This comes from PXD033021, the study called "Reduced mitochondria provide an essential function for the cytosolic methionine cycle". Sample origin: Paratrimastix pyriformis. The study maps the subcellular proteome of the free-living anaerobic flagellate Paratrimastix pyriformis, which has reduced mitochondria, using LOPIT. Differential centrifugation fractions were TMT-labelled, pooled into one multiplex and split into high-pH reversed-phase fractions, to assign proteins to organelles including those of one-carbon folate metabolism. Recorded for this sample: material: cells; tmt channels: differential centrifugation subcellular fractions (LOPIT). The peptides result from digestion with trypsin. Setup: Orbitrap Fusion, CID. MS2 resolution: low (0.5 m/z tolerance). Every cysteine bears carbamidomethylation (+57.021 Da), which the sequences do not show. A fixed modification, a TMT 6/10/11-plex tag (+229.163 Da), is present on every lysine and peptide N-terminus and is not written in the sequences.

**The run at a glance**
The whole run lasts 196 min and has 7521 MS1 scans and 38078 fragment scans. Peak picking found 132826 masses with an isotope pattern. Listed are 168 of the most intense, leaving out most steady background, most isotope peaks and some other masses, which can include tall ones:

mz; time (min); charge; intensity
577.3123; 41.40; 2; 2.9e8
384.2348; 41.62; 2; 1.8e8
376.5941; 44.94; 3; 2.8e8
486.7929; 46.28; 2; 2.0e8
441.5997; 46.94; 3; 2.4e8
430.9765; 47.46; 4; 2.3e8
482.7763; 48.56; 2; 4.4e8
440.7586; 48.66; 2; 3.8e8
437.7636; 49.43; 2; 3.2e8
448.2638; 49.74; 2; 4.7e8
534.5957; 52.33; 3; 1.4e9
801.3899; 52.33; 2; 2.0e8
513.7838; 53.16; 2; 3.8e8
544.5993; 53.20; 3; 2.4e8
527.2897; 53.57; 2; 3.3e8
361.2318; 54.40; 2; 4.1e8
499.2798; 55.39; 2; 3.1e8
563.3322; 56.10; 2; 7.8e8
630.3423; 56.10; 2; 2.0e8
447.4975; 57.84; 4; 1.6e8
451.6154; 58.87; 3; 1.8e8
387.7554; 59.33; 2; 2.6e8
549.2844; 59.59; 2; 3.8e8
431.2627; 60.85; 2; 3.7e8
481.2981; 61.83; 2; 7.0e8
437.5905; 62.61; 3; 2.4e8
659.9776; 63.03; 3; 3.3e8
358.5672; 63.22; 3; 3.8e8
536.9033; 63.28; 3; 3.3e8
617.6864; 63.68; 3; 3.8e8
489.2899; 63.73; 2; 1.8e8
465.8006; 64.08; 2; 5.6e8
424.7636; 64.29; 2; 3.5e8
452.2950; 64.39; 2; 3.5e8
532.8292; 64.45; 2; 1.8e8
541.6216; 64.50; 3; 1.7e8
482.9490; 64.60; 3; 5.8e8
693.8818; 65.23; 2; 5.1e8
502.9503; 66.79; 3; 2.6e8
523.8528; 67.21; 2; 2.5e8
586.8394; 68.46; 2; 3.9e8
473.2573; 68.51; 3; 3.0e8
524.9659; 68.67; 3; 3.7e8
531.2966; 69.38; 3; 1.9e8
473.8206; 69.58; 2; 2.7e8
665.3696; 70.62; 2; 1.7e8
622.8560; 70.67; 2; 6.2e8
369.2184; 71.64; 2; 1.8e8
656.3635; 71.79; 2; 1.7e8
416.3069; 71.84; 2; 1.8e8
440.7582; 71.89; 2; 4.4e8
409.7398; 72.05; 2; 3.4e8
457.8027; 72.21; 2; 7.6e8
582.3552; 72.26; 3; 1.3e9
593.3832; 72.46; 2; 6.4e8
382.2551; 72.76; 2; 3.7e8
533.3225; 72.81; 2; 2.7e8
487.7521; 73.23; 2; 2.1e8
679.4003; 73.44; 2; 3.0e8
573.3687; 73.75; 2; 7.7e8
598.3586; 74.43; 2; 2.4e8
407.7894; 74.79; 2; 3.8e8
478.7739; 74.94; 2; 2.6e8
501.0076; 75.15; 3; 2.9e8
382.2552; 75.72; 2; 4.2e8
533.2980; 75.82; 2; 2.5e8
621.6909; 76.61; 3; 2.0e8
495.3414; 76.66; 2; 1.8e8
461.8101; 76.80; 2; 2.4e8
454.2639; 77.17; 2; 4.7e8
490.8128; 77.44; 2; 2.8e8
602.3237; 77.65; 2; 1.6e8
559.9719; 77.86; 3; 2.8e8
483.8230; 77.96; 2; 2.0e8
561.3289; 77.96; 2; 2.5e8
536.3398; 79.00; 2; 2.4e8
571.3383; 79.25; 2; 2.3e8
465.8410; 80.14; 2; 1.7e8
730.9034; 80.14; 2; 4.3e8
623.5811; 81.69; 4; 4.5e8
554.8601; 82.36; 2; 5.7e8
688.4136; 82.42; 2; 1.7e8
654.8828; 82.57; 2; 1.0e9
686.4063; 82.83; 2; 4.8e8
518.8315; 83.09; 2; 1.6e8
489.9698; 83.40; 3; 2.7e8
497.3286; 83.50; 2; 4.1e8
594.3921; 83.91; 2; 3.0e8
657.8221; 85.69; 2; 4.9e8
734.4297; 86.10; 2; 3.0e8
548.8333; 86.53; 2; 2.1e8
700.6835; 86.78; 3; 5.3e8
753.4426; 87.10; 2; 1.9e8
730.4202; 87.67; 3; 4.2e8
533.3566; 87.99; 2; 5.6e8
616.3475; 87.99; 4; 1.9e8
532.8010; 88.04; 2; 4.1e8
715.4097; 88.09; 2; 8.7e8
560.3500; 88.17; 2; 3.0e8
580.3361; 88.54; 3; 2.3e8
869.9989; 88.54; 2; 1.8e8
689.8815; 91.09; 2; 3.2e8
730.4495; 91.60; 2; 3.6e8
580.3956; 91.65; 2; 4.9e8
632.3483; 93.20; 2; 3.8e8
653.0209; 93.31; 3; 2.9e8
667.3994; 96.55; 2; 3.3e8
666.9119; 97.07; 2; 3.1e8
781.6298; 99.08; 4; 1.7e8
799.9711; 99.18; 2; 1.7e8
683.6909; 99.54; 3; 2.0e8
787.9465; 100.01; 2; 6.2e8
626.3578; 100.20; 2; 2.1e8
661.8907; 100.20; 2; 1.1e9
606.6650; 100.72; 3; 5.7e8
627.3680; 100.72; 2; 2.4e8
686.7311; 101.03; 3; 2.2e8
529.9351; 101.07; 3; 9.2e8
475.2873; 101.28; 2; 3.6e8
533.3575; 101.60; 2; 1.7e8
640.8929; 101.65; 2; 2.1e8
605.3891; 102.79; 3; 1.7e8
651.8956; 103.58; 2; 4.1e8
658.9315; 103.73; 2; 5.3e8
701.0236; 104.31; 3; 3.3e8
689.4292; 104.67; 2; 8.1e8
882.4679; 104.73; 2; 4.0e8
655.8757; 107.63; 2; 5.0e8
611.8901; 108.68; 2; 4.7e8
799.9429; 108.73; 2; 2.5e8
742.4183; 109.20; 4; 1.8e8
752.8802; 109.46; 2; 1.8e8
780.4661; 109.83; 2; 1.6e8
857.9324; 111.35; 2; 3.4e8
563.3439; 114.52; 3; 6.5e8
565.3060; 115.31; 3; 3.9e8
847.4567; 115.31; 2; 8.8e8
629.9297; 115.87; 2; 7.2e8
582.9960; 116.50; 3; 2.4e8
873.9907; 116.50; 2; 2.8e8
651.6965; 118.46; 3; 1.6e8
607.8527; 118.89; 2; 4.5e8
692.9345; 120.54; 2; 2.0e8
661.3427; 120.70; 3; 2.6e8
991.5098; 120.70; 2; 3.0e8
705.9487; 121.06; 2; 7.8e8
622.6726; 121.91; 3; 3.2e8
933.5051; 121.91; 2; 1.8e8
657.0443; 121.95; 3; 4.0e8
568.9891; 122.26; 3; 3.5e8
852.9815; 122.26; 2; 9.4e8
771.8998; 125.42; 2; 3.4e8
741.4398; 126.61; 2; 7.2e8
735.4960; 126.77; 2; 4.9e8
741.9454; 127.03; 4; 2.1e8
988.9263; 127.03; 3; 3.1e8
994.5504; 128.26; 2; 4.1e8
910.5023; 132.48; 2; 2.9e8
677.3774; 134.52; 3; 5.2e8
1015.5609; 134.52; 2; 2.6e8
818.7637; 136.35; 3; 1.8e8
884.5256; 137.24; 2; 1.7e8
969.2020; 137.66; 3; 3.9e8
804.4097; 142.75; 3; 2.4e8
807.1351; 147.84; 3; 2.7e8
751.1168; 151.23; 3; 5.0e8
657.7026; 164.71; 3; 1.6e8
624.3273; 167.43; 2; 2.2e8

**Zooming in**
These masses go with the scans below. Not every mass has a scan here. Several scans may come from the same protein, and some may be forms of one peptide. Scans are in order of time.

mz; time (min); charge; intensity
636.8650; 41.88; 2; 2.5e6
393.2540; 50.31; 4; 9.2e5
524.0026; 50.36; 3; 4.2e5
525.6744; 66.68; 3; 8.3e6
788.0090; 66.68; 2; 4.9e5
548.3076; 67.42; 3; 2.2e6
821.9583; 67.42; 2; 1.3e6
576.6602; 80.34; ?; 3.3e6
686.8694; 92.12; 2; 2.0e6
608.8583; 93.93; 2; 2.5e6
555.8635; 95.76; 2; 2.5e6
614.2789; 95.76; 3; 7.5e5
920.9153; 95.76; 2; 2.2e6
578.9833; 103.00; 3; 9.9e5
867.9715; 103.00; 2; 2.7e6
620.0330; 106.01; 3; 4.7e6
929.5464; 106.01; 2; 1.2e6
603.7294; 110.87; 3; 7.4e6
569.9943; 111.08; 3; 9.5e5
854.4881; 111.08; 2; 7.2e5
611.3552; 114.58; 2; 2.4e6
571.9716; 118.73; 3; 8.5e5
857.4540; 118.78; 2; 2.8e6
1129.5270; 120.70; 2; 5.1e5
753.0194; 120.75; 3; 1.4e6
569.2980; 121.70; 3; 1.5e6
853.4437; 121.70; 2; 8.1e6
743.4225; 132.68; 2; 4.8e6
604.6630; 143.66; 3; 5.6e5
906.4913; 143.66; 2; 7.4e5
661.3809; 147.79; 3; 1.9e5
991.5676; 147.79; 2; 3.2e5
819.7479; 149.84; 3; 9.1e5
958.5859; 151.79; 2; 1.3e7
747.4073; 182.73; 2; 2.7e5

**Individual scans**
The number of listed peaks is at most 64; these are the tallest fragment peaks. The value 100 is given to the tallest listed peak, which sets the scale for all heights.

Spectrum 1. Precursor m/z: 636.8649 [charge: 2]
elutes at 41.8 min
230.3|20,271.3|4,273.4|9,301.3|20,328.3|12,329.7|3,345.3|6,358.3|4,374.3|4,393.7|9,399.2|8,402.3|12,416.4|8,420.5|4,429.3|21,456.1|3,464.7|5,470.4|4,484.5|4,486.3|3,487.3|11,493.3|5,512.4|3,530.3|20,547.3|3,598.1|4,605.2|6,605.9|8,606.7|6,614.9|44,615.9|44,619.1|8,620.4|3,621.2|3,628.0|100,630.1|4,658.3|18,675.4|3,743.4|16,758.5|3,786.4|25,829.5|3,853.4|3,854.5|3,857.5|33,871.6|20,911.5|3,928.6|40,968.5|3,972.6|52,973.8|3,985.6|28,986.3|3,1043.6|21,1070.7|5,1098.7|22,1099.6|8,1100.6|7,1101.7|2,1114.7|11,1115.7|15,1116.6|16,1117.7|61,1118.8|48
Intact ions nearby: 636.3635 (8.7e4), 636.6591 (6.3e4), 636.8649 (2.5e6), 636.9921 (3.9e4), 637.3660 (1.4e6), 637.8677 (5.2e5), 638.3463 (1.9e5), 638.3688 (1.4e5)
Best hit: ATQQQAAGLR
How sure: 99%
From: Structural maintenance of chromosomes protein (PAPYR_1950, A0ABQ8UV10)
What each peak is: y2-NH3 = 271.3; a1 = 273.4; b1 = 301.3; y3-NH3 = 328.3; y3 = 345.3; a2 = 374.3; y4-NH3 = 399.2; b2 = 402.3; y4 = 416.4; y5-NH3 = 470.4; y5 = 487.3; b3-H2O = 512.4; b3 = 530.3; p-H2O++ = 628.0; b4 = 658.3; y7 = 743.4; a5 = 758.5; b5 = 786.4; a6 = 829.5; y8-H2O = 853.4; y8-NH3 = 854.5; b6 = 857.5; y8 = 871.6; b7-NH3 = 911.5; b7 = 928.6; b8-NH3 = 968.5; y9 = 972.6; b8 = 985.6; a9 = 1070.7; b9 = 1098.7; b9 iso1 = 1099.6

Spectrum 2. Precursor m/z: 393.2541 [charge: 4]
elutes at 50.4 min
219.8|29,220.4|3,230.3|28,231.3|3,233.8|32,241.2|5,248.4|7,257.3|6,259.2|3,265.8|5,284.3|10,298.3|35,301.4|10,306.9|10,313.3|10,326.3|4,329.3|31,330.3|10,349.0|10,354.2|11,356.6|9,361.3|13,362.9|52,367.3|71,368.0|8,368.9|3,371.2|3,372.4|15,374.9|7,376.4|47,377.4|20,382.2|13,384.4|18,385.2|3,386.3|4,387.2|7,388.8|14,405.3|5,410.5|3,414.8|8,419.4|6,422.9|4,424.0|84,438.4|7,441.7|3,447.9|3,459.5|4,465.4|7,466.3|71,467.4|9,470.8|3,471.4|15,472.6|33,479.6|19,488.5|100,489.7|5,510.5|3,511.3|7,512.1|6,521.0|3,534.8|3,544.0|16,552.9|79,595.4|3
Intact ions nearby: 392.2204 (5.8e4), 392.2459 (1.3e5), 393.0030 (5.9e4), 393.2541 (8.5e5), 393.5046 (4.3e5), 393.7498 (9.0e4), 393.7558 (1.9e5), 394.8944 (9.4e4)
Best hit: VHEELKK
How sure: 99%
From: Structural maintenance of chromosomes protein (PAPYR_1950, A0ABQ8UV10)
What each peak is: b2++ = 233.8; b3++ = 298.3; b1 = 329.3; b4++ = 362.9; y2++ = 367.3; y1 = 376.4; y3++ = 424.0; b2 = 466.3; b2 iso1 = 467.4; y4++ = 488.5; y5++ = 552.9; b3 = 595.4

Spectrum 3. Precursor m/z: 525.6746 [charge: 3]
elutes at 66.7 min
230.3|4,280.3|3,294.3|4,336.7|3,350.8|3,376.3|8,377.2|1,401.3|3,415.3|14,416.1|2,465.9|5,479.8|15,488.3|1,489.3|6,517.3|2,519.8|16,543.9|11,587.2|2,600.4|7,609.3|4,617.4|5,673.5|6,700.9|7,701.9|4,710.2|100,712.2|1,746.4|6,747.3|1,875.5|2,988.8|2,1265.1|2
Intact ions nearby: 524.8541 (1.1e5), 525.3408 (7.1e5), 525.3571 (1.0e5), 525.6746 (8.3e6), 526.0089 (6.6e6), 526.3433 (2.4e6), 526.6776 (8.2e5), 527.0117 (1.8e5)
Best hit: KIEEQLK
How sure: 99%
From: COP9 signalosome complex subunit 7b (PAPYR_3874, A0ABQ8ULT3)
What each peak is: b1++ = 294.3; b2++ = 350.8; y1 = 376.3; y1 iso1 = 377.2; b3++ = 415.3; b4++ = 479.8; y2 = 489.3; p-H2O+++ = 519.8; b5++ = 543.9; y3 = 617.4; y4 = 746.4; y4 iso1 = 747.3; y5 = 875.5; y6 = 988.8

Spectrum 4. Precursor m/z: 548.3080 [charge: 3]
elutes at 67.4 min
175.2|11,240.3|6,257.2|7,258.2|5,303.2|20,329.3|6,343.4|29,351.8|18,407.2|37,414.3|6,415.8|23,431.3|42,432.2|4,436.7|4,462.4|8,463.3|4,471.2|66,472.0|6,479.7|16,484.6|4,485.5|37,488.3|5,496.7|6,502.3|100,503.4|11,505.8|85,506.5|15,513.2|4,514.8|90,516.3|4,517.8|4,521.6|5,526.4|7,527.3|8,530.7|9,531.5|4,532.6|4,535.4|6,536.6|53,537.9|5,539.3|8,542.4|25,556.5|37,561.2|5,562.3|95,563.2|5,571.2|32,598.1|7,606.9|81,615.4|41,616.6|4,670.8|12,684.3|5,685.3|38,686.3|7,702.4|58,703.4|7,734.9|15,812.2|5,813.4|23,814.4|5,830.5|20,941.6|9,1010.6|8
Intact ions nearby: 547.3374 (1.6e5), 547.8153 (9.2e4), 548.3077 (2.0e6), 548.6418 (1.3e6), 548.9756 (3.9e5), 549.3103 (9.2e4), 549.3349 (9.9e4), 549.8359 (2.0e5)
Best hit: ALAAEQQSLAQQR
How sure: 99%
From: Structural maintenance of chromosomes protein (PAPYR_1950, A0ABQ8UV10)
What each peak is: y1 = 175.2; y2 = 303.2; b5++ or y6-NH3++ = 343.4; y6++ = 351.8; b6++ = 407.2; b2 = 414.3; y7++ = 415.8; y3 = 431.3; y3 iso1 = 432.2; b7-H2O++ = 462.4; b7++ = 471.2; y8++ = 479.7; b3 = 485.5; y4 = 502.3; y4 iso1 = 503.4; b8-H2O++ = 505.8; b8++ = 514.8; y9-H2O++ = 535.4; b4-NH3 = 539.3; p-H2O+++ = 542.4; b4 = 556.5; b9-H2O++ = 562.3; b9++ = 571.2; b10++ = 606.9; y5 = 615.4; y5 iso1 = 616.6; b11++ = 670.8; b5 = 685.3; b5 iso1 = 686.3; y6 = 702.4; y6 iso1 = 703.4; b12++ = 734.9; b6 or y7-NH3 = 813.4; y7 = 830.5; b7 = 941.6; b8-H2O = 1010.6

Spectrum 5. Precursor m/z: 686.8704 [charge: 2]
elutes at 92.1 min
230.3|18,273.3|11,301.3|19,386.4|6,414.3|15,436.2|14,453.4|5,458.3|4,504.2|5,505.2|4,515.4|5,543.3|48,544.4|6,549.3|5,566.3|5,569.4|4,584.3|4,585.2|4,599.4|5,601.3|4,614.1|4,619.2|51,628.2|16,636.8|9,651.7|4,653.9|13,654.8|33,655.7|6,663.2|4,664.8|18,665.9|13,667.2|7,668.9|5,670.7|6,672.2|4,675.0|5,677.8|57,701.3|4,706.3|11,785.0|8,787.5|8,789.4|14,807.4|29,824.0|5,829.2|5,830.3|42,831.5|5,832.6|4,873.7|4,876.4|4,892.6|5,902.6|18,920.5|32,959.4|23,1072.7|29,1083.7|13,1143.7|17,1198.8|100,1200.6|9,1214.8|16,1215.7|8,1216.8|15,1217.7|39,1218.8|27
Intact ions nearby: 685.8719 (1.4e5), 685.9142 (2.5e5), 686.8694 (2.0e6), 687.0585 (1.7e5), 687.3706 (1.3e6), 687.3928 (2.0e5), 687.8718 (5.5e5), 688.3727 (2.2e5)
Best hit: ALEYTIYDR
How sure: 99%
From: Structural maintenance of chromosomes protein (PAPYR_1950, A0ABQ8UV10)
What each peak is: a1 = 273.3; b1 = 301.3; a2 = 386.4; b2 = 414.3; y3-NH3 = 436.2; a3 = 515.4; b3 = 543.3; b3 iso1 = 544.4; y4-NH3 = 549.3; y4 = 566.3; y5 = 667.2; p-H2O++ = 677.8; b4 = 706.3; b5-H2O = 789.4; b5 = 807.4; y6 = 830.3; a6 = 892.6; b6-H2O = 902.6; b6 = 920.5; y7 = 959.4; y8 = 1072.7; b7 = 1083.7; b8 = 1198.8

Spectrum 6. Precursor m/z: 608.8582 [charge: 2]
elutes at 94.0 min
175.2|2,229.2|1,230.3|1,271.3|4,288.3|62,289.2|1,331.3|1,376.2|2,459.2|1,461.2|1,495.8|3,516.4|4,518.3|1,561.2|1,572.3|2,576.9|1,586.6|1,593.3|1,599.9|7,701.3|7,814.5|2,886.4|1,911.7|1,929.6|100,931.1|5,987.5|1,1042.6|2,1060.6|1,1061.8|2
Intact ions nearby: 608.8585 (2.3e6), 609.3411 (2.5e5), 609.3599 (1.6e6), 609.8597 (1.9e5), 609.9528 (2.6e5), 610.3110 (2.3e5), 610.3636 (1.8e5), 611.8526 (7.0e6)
Best hit: TQLELDLR
How sure: 99%
From: Structural maintenance of chromosomes protein (PAPYR_1950, A0ABQ8UV10)
What each peak is: y1 = 175.2; y2-NH3 = 271.3; y2 = 288.3; y4 = 516.4; p-H2O++ = 599.9; b4 = 701.3; b5 = 814.5; b6 = 929.6; b7 = 1042.6

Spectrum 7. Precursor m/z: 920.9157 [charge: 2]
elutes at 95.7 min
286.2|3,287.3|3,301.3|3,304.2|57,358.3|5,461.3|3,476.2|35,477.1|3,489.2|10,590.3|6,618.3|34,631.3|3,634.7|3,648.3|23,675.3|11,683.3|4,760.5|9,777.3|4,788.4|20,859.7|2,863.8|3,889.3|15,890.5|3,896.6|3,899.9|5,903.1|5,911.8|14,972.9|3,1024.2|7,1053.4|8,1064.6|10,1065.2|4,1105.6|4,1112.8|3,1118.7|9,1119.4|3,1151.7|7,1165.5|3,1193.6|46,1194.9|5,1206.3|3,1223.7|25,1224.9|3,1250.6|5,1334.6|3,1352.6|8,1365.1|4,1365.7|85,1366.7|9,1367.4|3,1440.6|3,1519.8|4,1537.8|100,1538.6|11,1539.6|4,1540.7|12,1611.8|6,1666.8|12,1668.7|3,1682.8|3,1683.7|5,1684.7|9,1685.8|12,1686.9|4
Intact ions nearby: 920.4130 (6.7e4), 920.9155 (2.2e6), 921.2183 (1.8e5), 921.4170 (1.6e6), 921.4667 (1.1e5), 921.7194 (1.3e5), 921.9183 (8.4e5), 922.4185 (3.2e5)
Best hit: AGMEGLEFEGDGDER
How sure: 99%
From: COP9 signalosome complex subunit 7b (PAPYR_3874, A0ABQ8ULT3)
What each peak is: y2-H2O = 286.2; b1 = 301.3; y2 = 304.2; b2 = 358.3; a3 = 461.3; y4 = 476.2; y4 iso1 = 477.1; b3 = 489.2; a4 = 590.3; b4 = 618.3; y6-NH3 = 631.3; y6 = 648.3; b5 = 675.3; a6 = 760.5; y7 = 777.3; b6 = 788.4; p-H2O++ = 911.8; y9 = 1053.4; b8 = 1064.6; b9 = 1193.6; y11 = 1223.7; y11 iso1 = 1224.9; b10 = 1250.6; y12-H2O = 1334.6; y12 = 1352.6; b11 = 1365.7; b11 iso1 = 1366.7; b13-H2O = 1519.8; b13 = 1537.8; b13 iso1 = 1538.6; y14 = 1540.7; b14 = 1666.8

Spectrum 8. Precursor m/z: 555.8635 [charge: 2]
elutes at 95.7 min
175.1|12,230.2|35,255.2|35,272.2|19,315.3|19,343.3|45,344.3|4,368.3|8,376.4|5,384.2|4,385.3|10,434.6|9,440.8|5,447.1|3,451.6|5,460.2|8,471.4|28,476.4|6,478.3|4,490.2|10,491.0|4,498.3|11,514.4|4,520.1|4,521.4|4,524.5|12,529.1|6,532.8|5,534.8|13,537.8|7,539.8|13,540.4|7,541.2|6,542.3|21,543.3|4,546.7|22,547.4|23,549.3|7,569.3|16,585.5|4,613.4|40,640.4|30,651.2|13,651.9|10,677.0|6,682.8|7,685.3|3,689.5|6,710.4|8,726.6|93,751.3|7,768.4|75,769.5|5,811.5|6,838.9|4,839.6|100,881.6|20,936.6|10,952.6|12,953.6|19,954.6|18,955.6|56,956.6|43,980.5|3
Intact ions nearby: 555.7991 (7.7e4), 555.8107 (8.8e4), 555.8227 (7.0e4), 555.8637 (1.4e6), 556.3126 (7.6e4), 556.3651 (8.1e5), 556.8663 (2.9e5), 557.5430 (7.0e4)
Best hit: LQAALLPR
How sure: 99%
From: Structural maintenance of chromosomes protein (PAPYR_1950, A0ABQ8UV10)
What each peak is: y1 = 175.1; y2 = 272.2; a1 = 315.3; b1 = 343.3; y3 = 385.3; b2 = 471.4; y4 = 498.3; a3 = 514.4; b3 = 542.3; b3 iso1 = 543.3; p-H2O++ = 546.7; y5 = 569.3; a4 = 585.5; b4 = 613.4; y6 = 640.4; b5 = 726.6; y7 = 768.4; y7 iso1 = 769.5; a6 = 811.5; b6 = 839.6; b7 = 936.6

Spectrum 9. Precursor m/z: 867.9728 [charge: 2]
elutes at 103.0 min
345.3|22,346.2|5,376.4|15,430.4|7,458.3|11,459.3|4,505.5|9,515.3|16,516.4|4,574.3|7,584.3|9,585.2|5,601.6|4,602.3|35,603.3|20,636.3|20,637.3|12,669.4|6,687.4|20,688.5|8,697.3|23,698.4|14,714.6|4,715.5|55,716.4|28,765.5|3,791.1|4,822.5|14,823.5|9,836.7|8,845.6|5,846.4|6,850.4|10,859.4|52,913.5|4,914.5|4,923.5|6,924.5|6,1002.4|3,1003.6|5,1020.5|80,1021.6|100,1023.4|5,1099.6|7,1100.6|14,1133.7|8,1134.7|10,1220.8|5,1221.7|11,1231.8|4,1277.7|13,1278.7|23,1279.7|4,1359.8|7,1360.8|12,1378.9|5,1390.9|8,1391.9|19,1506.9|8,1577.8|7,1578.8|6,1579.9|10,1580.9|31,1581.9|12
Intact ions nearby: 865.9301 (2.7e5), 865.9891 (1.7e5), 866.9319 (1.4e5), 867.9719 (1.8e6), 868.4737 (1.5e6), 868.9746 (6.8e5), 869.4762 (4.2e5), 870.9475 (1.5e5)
Best hit: DLGSLPTGEMEK
How sure: 99%
From: Structural maintenance of chromosomes protein (PAPYR_1950, A0ABQ8UV10)
What each peak is: b1 = 345.3; y1 = 376.4; a2 = 430.4; b2 = 458.3; b2 iso1 = 459.3; y2 = 505.5; b3 = 515.3; b3 iso1 = 516.4; a4 = 574.3; b4-H2O = 584.3; b4-H2O iso1 = 585.2; b4 = 602.3; y3 = 636.3; b5-H2O = 697.3; b5 = 715.5; b5 iso1 = 716.4; y4 = 765.5; y5 = 822.5; y5 iso1 = 823.5; p-H2O++ = 859.4; b7 = 913.5; y6 = 923.5; y7-NH3 = 1003.6; y7 = 1020.5; b9 = 1099.6; y8 = 1133.7; y9 = 1220.8; y10 = 1277.7; b11 = 1359.8; y11 = 1390.9

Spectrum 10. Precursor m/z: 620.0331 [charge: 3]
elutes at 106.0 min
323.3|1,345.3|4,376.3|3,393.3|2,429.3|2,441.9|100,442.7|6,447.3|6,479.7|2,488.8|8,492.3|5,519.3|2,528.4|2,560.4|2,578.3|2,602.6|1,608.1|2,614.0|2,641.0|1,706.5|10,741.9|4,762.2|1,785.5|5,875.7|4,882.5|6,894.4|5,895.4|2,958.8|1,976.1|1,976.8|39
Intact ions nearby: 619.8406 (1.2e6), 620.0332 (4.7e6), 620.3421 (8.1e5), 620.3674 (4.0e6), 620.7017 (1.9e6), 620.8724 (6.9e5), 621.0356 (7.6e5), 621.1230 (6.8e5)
Best hit: ANYPSLTPPQIAK
How sure: 99%
From: COP9 signalosome complex subunit 7b (PAPYR_3874, A0ABQ8ULT3)
What each peak is: y1 = 376.3; y6++ = 441.9; y2 = 447.3; b7-H2O++ = 479.7; b7++ = 488.8; y7++ = 492.3; b8-H2O++ = 528.4; y3 = 560.4; b3 = 578.3; b11++ = 706.5; b12++ = 741.9; y5 = 785.5; y6 = 882.5

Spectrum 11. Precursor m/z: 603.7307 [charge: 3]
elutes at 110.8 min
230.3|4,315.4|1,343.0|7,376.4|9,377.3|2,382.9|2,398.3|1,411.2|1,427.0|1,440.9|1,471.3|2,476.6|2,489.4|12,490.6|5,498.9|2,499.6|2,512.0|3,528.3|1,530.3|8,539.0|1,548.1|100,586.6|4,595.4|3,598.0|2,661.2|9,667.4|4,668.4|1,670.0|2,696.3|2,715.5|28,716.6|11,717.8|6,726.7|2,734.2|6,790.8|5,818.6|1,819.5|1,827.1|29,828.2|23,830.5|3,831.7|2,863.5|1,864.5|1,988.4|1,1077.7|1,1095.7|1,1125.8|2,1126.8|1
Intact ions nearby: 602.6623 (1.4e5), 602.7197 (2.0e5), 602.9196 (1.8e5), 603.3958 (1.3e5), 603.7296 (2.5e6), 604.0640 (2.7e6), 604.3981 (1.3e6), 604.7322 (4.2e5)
Best hit: LQGRPVVDIILK
How sure: 99%
From: COP9 signalosome complex subunit 7b (PAPYR_3874, A0ABQ8ULT3)
What each peak is: y1 = 376.4; y1 iso1 = 377.3; y2 = 489.4; b8++ = 548.1; b9-H2O++ = 595.4; p-H2O+++ = 598.0; b10++ or y10-H2O++ = 661.2; b4-NH3 = 667.4; b4-NH3 iso1 = 668.4; y10++ = 670.0; y4 = 715.5; y4 iso1 = 716.6; y11++ = 734.2; y5 = 830.5

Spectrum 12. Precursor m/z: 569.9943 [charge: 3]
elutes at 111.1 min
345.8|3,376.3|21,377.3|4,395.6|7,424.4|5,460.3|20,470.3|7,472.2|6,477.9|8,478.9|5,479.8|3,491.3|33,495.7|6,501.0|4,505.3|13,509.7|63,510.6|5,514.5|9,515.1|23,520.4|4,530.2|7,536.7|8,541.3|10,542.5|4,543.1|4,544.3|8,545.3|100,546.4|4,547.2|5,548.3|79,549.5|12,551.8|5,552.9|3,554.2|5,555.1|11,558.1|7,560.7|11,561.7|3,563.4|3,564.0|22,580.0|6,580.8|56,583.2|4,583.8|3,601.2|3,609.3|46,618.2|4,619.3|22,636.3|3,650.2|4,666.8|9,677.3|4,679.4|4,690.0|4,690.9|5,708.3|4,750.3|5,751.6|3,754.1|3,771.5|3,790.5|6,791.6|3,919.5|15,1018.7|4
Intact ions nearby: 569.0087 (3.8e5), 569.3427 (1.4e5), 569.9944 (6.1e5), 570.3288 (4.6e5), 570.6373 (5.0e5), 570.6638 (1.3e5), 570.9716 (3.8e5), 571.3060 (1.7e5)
Best hit: FQTAIEVAAGDK
How sure: 99%
From: Structural maintenance of chromosomes protein (PAPYR_1950, A0ABQ8UV10)
What each peak is: y1 = 376.3; y2 = 491.3; b2 = 505.3; b7++ = 509.7; y3-H2O = 530.2; b8++ = 545.3; y3 = 548.3; y3 iso1 = 549.5; y9++ = 551.8; p-H2O+++ = 564.0; b9++ = 580.8; b10++ = 609.3; y4 = 619.3; b11++ or y11++ = 666.8; b4 = 677.3; b5 = 790.5; b5 iso1 = 791.6; b6 = 919.5

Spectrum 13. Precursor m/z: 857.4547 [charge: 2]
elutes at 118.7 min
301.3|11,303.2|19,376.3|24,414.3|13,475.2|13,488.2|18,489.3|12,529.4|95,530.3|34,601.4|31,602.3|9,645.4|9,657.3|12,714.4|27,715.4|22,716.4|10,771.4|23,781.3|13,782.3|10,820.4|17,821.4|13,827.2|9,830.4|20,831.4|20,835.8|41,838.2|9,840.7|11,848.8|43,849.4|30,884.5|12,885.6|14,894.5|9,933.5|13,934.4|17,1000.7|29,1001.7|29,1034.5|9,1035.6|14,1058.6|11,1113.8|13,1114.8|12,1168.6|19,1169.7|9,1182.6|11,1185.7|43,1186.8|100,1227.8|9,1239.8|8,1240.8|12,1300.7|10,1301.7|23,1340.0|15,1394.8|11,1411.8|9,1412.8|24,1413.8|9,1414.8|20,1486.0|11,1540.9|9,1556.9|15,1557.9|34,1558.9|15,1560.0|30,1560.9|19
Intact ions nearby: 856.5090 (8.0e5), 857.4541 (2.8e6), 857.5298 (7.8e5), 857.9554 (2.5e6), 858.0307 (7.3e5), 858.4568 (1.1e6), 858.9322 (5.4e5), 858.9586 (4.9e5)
Best hit: ALDQYLTFTEQR
How sure: 99%
From: Structural maintenance of chromosomes protein (PAPYR_1950, A0ABQ8UV10)
What each peak is: b1 = 301.3; y2 = 303.2; b2 = 414.3; b3 = 529.4; b3 iso1 = 530.3; b4 = 657.3; y6 = 781.3; b5 = 820.4; p-H2O++ = 848.8; y7 = 894.5; b6 = 933.5; b7 = 1034.5; y9-NH3 = 1168.6; y9-NH3 iso1 = 1169.7; y9 = 1185.7; y10 = 1300.7; b10-NH3 = 1394.8; b10 = 1411.8

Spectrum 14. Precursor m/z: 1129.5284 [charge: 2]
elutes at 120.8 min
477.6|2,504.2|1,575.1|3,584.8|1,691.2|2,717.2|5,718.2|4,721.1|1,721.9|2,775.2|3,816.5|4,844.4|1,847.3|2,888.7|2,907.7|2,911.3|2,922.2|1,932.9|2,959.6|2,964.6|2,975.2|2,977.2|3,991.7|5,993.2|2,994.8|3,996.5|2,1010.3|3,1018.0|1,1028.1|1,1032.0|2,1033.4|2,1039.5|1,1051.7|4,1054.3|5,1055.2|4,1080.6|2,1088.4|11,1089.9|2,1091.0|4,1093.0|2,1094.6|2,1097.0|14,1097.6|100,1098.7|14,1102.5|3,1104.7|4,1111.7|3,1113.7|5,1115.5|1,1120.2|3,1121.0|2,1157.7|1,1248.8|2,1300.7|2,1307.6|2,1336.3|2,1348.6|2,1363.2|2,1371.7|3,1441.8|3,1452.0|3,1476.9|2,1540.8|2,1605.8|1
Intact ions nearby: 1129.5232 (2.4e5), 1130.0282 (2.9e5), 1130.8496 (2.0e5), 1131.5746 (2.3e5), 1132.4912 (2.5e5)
Best hit: FQM(ox)EEEEMAAVAAATGGGGR picked at isotope +1
How sure: 75%
Also possible: other, 25%
From: COP9 signalosome complex subunit 7b (PAPYR_3874, A0ABQ8ULT3), if the peptide is right
What each peak is: y7 = 575.1; y9 = 717.2; y10 = 816.5; p-H2O++ = 1120.2; b10 = 1441.8

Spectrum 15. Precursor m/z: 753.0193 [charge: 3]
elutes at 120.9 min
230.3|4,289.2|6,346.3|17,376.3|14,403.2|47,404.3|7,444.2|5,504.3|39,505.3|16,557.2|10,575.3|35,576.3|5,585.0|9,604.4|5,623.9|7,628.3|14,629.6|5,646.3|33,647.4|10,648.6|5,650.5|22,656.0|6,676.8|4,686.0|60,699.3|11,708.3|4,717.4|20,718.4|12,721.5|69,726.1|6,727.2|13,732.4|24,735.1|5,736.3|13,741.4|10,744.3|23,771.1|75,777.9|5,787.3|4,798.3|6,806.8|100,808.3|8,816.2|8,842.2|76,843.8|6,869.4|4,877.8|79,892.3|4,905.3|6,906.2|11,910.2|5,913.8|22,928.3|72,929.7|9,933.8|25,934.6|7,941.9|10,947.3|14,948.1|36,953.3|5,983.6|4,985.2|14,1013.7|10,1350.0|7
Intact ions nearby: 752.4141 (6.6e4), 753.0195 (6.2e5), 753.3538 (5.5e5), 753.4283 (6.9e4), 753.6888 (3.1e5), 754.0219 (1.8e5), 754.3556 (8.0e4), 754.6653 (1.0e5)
Best hit: FQM(ox)EEEEMAAVAAATGGGGR
How sure: 85%
Also possible: FQMEEEEM(ox)AAVAAATGGGGR, 15%
The doubt is over which residue is modified.
From: COP9 signalosome complex subunit 7b (PAPYR_3874, A0ABQ8ULT3)
What each peak is for the first candidate: y3 = 289.2; y4 = 346.3; y5 = 403.2; y5 iso1 = 404.3; y11++ = 444.2; y6 = 504.3; y7-H2O = 557.2; y7 = 575.3; y7 iso1 = 576.3; b7++ = 585.0; y8-H2O = 628.3; y8 = 646.3; y8 iso1 = 647.4; b8++ = 650.5; b9++ = 686.0; y9-H2O = 699.3; y9 = 717.4; y9 iso1 = 718.4; b10++ = 721.5; b11++ = 771.1; b12++ = 806.8; b13++ = 842.2; b14++ = 877.8; b15++ = 928.3; b17++ = 985.2; b18++ = 1013.7

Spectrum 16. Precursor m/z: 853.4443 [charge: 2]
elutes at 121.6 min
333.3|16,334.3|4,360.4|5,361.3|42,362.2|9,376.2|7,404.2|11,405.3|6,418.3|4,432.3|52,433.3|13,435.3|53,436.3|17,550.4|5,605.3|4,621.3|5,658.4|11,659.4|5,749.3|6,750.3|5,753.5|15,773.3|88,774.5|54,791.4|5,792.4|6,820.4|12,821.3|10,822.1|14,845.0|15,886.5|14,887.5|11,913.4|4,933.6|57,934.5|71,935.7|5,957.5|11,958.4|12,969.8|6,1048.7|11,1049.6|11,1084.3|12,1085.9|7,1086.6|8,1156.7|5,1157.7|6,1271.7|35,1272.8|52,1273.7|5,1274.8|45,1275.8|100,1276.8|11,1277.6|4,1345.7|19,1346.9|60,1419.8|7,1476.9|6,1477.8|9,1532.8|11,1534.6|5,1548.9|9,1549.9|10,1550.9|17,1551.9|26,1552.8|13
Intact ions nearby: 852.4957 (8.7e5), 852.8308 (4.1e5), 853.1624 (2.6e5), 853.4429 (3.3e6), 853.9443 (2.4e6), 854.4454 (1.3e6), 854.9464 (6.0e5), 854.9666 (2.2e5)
Best hit: MAPEDIAQADFLR
How sure: 99%
From: Coatomer subunit epsilon (CopE) (PAPYR_8051, A0ABQ8UBJ7)
What each peak is: a1 = 333.3; b1 = 361.3; b1 iso1 = 362.2; a2 = 404.2; y3-NH3 = 418.3; b2 = 432.3; b2 iso1 = 433.3; y3 = 435.3; y3 iso1 = 436.3; y4 = 550.4; y5 = 621.3; b4 = 658.4; b4 iso1 = 659.4; y6 = 749.3; b5 = 773.3; b5 iso1 = 774.5; y7 = 820.4; b6 = 886.5; y8 = 933.6; b7 = 957.5; y9 = 1048.7; b9 = 1156.7; b10 = 1271.7; y11 = 1274.8; y12 = 1345.7

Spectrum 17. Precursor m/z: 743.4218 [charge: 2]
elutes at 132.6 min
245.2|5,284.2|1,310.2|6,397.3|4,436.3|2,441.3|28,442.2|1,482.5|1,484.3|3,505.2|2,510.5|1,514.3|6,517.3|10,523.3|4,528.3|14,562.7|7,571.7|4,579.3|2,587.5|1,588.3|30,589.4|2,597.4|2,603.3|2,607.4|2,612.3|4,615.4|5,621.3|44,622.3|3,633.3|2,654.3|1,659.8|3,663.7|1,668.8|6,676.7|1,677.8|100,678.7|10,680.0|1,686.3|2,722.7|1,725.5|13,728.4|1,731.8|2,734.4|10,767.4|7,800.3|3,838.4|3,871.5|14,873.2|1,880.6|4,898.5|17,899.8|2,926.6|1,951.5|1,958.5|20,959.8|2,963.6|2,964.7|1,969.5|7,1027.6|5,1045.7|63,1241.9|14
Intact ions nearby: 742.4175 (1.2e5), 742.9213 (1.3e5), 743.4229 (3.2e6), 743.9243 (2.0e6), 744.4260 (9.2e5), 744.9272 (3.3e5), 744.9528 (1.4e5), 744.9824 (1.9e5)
Best hit: SSIAPDASSPVLL
How sure: 99%
From: Coatomer subunit epsilon (CopE) (PAPYR_8051, A0ABQ8UBJ7)
What each peak is: y2 = 245.2; y4 = 441.3; y4 iso1 = 442.2; b3 = 517.3; y5 = 528.3; b4 = 588.3; b4 iso1 = 589.4; y6-H2O = 597.4; y6 = 615.4; p-H2O++ = 734.4; b6 = 800.3; b7 = 871.5; y9-H2O = 880.6; y9 = 898.5; b8 = 958.5; y10 = 969.5; b9-H2O = 1027.6; b9 = 1045.7; b11 = 1241.9

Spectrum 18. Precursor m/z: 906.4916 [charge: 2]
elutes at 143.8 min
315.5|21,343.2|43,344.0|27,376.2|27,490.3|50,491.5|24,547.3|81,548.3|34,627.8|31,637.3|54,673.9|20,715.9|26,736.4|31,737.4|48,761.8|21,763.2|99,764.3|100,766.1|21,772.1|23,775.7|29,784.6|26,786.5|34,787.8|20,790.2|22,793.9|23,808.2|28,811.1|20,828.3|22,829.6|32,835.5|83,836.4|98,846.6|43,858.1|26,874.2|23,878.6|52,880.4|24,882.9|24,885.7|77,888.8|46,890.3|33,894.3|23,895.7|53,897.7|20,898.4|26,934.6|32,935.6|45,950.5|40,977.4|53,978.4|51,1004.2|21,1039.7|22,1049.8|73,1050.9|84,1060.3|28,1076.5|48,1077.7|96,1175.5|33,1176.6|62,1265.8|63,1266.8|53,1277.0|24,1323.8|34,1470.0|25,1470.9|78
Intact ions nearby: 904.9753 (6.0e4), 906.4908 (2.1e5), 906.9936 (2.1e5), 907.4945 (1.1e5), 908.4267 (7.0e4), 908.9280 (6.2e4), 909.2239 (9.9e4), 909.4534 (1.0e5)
Best hit: LFFVVVDTDETAAR
How sure: 99%
From: Structural maintenance of chromosomes protein (PAPYR_1950, A0ABQ8UV10)
What each peak is: b1 = 343.2; b2 = 490.3; y5 = 547.3; y5 iso1 = 548.3; b3 = 637.3; b4 = 736.4; y7 = 763.2; b5 = 835.5; y8 = 878.6; p-H2O++ = 897.7; b6 = 934.6; y9 = 977.4; b7 = 1049.8; y10 = 1076.5; y11 = 1175.5; b9 = 1265.8; b9 iso1 = 1266.8

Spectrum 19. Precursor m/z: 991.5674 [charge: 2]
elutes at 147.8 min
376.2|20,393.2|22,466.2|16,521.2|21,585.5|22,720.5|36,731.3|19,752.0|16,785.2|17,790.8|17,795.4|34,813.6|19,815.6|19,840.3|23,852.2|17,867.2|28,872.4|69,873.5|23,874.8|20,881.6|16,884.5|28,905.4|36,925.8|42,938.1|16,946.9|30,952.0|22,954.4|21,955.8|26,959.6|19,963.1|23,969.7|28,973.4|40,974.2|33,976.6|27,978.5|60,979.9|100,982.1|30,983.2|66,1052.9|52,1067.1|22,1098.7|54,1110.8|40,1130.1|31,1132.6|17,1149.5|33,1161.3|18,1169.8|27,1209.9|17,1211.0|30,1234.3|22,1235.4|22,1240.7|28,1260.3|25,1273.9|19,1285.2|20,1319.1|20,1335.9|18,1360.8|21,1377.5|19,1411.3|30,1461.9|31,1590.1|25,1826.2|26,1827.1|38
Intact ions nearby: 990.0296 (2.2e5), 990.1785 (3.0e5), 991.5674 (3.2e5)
Best hit: YGATSYLLAAQAAAILR
How sure: 99%
From: Coatomer subunit epsilon (CopE) (PAPYR_8051, A0ABQ8UBJ7)
What each peak is: b1 = 393.2; b3 = 521.2; y16++ = 795.4; y8 = 813.6; b6 = 872.4; b6 iso1 = 873.5; y9 = 884.5; p-H2O++ = 982.1; b8 = 1098.7; y11 = 1110.8; b10 = 1240.7; y12 = 1273.9; y13 = 1360.8; y14 = 1461.9

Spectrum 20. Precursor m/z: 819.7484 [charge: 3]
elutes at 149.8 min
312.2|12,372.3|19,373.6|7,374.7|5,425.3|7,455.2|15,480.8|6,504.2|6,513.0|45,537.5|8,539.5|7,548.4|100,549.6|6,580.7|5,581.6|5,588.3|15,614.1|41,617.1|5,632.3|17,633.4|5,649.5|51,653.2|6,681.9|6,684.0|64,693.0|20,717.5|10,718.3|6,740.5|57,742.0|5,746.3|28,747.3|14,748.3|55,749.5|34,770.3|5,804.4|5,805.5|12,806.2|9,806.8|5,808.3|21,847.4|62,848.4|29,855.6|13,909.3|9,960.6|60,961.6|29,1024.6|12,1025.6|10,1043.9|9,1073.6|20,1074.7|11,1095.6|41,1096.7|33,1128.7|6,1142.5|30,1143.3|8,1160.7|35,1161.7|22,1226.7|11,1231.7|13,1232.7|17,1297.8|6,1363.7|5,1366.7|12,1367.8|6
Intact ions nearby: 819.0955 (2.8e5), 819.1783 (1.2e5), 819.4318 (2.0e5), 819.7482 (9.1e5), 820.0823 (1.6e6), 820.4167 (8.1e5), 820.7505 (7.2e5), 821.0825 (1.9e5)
Best hit: AAPYNYDAMASLLVCYLHR
How sure: 99%
From: Coatomer subunit epsilon (CopE) (PAPYR_8051, A0ABQ8UBJ7)
What each peak is: y2 = 312.2; b2 = 372.3; y3 = 425.3; y11+++ or b6++ = 455.2; y7++ = 480.8; b7++ = 513.0; y8++ = 537.5; b8++ = 548.4; y9++ = 580.7; y4 = 588.3; b9++ = 614.1; b4 = 632.3; b4 iso1 = 633.4; b10++ = 649.5; y11++ = 681.9; b11-H2O++ = 684.0; b11++ = 693.0; y12++ = 717.5; b12-H2O++ = 740.5; b5 = 746.3; b5 iso1 = 747.3; y5 = 748.3; b12++ = 749.5; b13++ = 806.2; y6 = 847.4; y6 iso1 = 848.4; b14++ = 855.6; b6 = 909.3; y7 = 960.6; y7 iso1 = 961.6; b7 = 1024.6; b7 iso1 = 1025.6; y17++ = 1043.9; y8 = 1073.6; y8 iso1 = 1074.7; b8 = 1095.6; b8 iso1 = 1096.7; b18++ = 1142.5; y9 = 1160.7; y9 iso1 = 1161.7; b9 = 1226.7; y10 = 1231.7; b10 = 1297.8

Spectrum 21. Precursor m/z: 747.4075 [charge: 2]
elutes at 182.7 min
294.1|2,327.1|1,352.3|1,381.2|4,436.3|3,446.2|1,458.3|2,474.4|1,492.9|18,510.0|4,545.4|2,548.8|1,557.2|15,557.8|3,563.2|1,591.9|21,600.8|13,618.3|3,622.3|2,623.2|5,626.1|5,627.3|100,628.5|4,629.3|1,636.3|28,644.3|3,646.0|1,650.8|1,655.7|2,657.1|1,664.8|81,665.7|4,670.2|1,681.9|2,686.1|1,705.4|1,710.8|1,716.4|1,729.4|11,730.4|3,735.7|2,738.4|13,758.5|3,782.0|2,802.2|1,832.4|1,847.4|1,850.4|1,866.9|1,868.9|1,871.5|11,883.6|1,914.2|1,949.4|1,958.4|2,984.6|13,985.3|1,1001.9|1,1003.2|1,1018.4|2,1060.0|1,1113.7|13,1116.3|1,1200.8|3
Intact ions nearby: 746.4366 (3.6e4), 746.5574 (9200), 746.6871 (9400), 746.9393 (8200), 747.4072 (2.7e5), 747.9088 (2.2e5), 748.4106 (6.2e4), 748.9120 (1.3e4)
Best hit: TDVVNLLESAGF
How sure: 90%
From: Structural maintenance of chromosomes protein (PAPYR_1950, A0ABQ8UV10)
What each peak is: y3 = 294.1; y4 = 381.2; y5 = 510.0; y6 = 623.2; b4 = 644.3; p-H2O++ = 738.4; b5 = 758.5; b6 = 871.5; b7 = 984.6; b8 = 1113.7; b9 = 1200.8

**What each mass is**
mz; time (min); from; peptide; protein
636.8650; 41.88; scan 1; ATQQQAAGLR; Structural maintenance of chromosomes protein (A0ABQ8UV10)
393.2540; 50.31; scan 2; VHEELKK; Structural maintenance of chromosomes protein (A0ABQ8UV10)
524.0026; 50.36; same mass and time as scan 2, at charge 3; VHEELKK; Structural maintenance of chromosomes protein (A0ABQ8UV10)
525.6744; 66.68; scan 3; KIEEQLK; COP9 signalosome complex subunit 7b (A0ABQ8ULT3)
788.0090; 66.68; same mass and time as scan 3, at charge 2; KIEEQLK; COP9 signalosome complex subunit 7b (A0ABQ8ULT3)
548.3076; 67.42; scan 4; ALAAEQQSLAQQR; Structural maintenance of chromosomes protein (A0ABQ8UV10)
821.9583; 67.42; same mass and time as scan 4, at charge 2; ALAAEQQSLAQQR; Structural maintenance of chromosomes protein (A0ABQ8UV10)
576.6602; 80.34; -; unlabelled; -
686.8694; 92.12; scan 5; ALEYTIYDR; Structural maintenance of chromosomes protein (A0ABQ8UV10)
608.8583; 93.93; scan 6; TQLELDLR; Structural maintenance of chromosomes protein (A0ABQ8UV10)
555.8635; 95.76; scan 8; LQAALLPR; Structural maintenance of chromosomes protein (A0ABQ8UV10)
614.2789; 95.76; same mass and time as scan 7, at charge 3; AGMEGLEFEGDGDER; COP9 signalosome complex subunit 7b (A0ABQ8ULT3)
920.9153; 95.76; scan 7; AGMEGLEFEGDGDER; COP9 signalosome complex subunit 7b (A0ABQ8ULT3)
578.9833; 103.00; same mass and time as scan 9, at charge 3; DLGSLPTGEMEK; Structural maintenance of chromosomes protein (A0ABQ8UV10)
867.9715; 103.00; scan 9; DLGSLPTGEMEK; Structural maintenance of chromosomes protein (A0ABQ8UV10)
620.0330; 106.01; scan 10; ANYPSLTPPQIAK; COP9 signalosome complex subunit 7b (A0ABQ8ULT3)
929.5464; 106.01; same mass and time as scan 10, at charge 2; ANYPSLTPPQIAK; COP9 signalosome complex subunit 7b (A0ABQ8ULT3)
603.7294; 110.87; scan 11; LQGRPVVDIILK; COP9 signalosome complex subunit 7b (A0ABQ8ULT3)
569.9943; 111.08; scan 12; FQTAIEVAAGDK; Structural maintenance of chromosomes protein (A0ABQ8UV10)
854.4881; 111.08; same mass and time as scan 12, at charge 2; FQTAIEVAAGDK; Structural maintenance of chromosomes protein (A0ABQ8UV10)
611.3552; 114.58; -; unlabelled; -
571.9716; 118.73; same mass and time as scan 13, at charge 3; ALDQYLTFTEQR; Structural maintenance of chromosomes protein (A0ABQ8UV10)
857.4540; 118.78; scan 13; ALDQYLTFTEQR; Structural maintenance of chromosomes protein (A0ABQ8UV10)
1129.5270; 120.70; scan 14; FQM(ox)EEEEMAAVAAATGGGGR picked at isotope +1 (uncertain); COP9 signalosome complex subunit 7b (A0ABQ8ULT3), if the peptide is right
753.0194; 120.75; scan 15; FQM(ox)EEEEMAAVAAATGGGGR (site uncertain); COP9 signalosome complex subunit 7b (A0ABQ8ULT3)
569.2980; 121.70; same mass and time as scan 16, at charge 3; MAPEDIAQADFLR; Coatomer subunit epsilon (CopE) (A0ABQ8UBJ7)
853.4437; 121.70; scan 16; MAPEDIAQADFLR; Coatomer subunit epsilon (CopE) (A0ABQ8UBJ7)
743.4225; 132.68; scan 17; SSIAPDASSPVLL; Coatomer subunit epsilon (CopE) (A0ABQ8UBJ7)
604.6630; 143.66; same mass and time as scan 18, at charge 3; LFFVVVDTDETAAR; Structural maintenance of chromosomes protein (A0ABQ8UV10)
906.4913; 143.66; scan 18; LFFVVVDTDETAAR; Structural maintenance of chromosomes protein (A0ABQ8UV10)
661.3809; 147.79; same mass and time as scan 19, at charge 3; YGATSYLLAAQAAAILR; Coatomer subunit epsilon (CopE) (A0ABQ8UBJ7)
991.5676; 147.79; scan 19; YGATSYLLAAQAAAILR; Coatomer subunit epsilon (CopE) (A0ABQ8UBJ7)
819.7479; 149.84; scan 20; AAPYNYDAMASLLVCYLHR; Coatomer subunit epsilon (CopE) (A0ABQ8UBJ7)
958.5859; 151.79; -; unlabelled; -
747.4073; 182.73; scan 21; TDVVNLLESAGF; Structural maintenance of chromosomes protein (A0ABQ8UV10)

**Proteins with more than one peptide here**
- Scans 1, 2, 4, 5, 6, 8, 9, 12, 13, 18 and 21: 11 peptides of Structural maintenance of chromosomes protein (PAPYR_1950, A0ABQ8UV10). These scans cover residues 137-148, 255-263, 309-321, 336-343, 571-596, 794-803, 857-864, 978-989, 1005-1011 and 1019-1030 of its 1380 residues.
- Scans 3, 7, 10, 11 and 15: 5 peptides of COP9 signalosome complex subunit 7b (PAPYR_3874, A0ABQ8ULT3). These scans cover residues 19-30, 81-93, 185-191 and 220-254 of its 262 residues. Scan 14 may belong here too.
- Scans 16, 17, 19 and 20: 4 peptides of Coatomer subunit epsilon (CopE) (PAPYR_8051, A0ABQ8UBJ7). These scans cover residues 84-96, 224-240 and 259-290 of its 323 residues.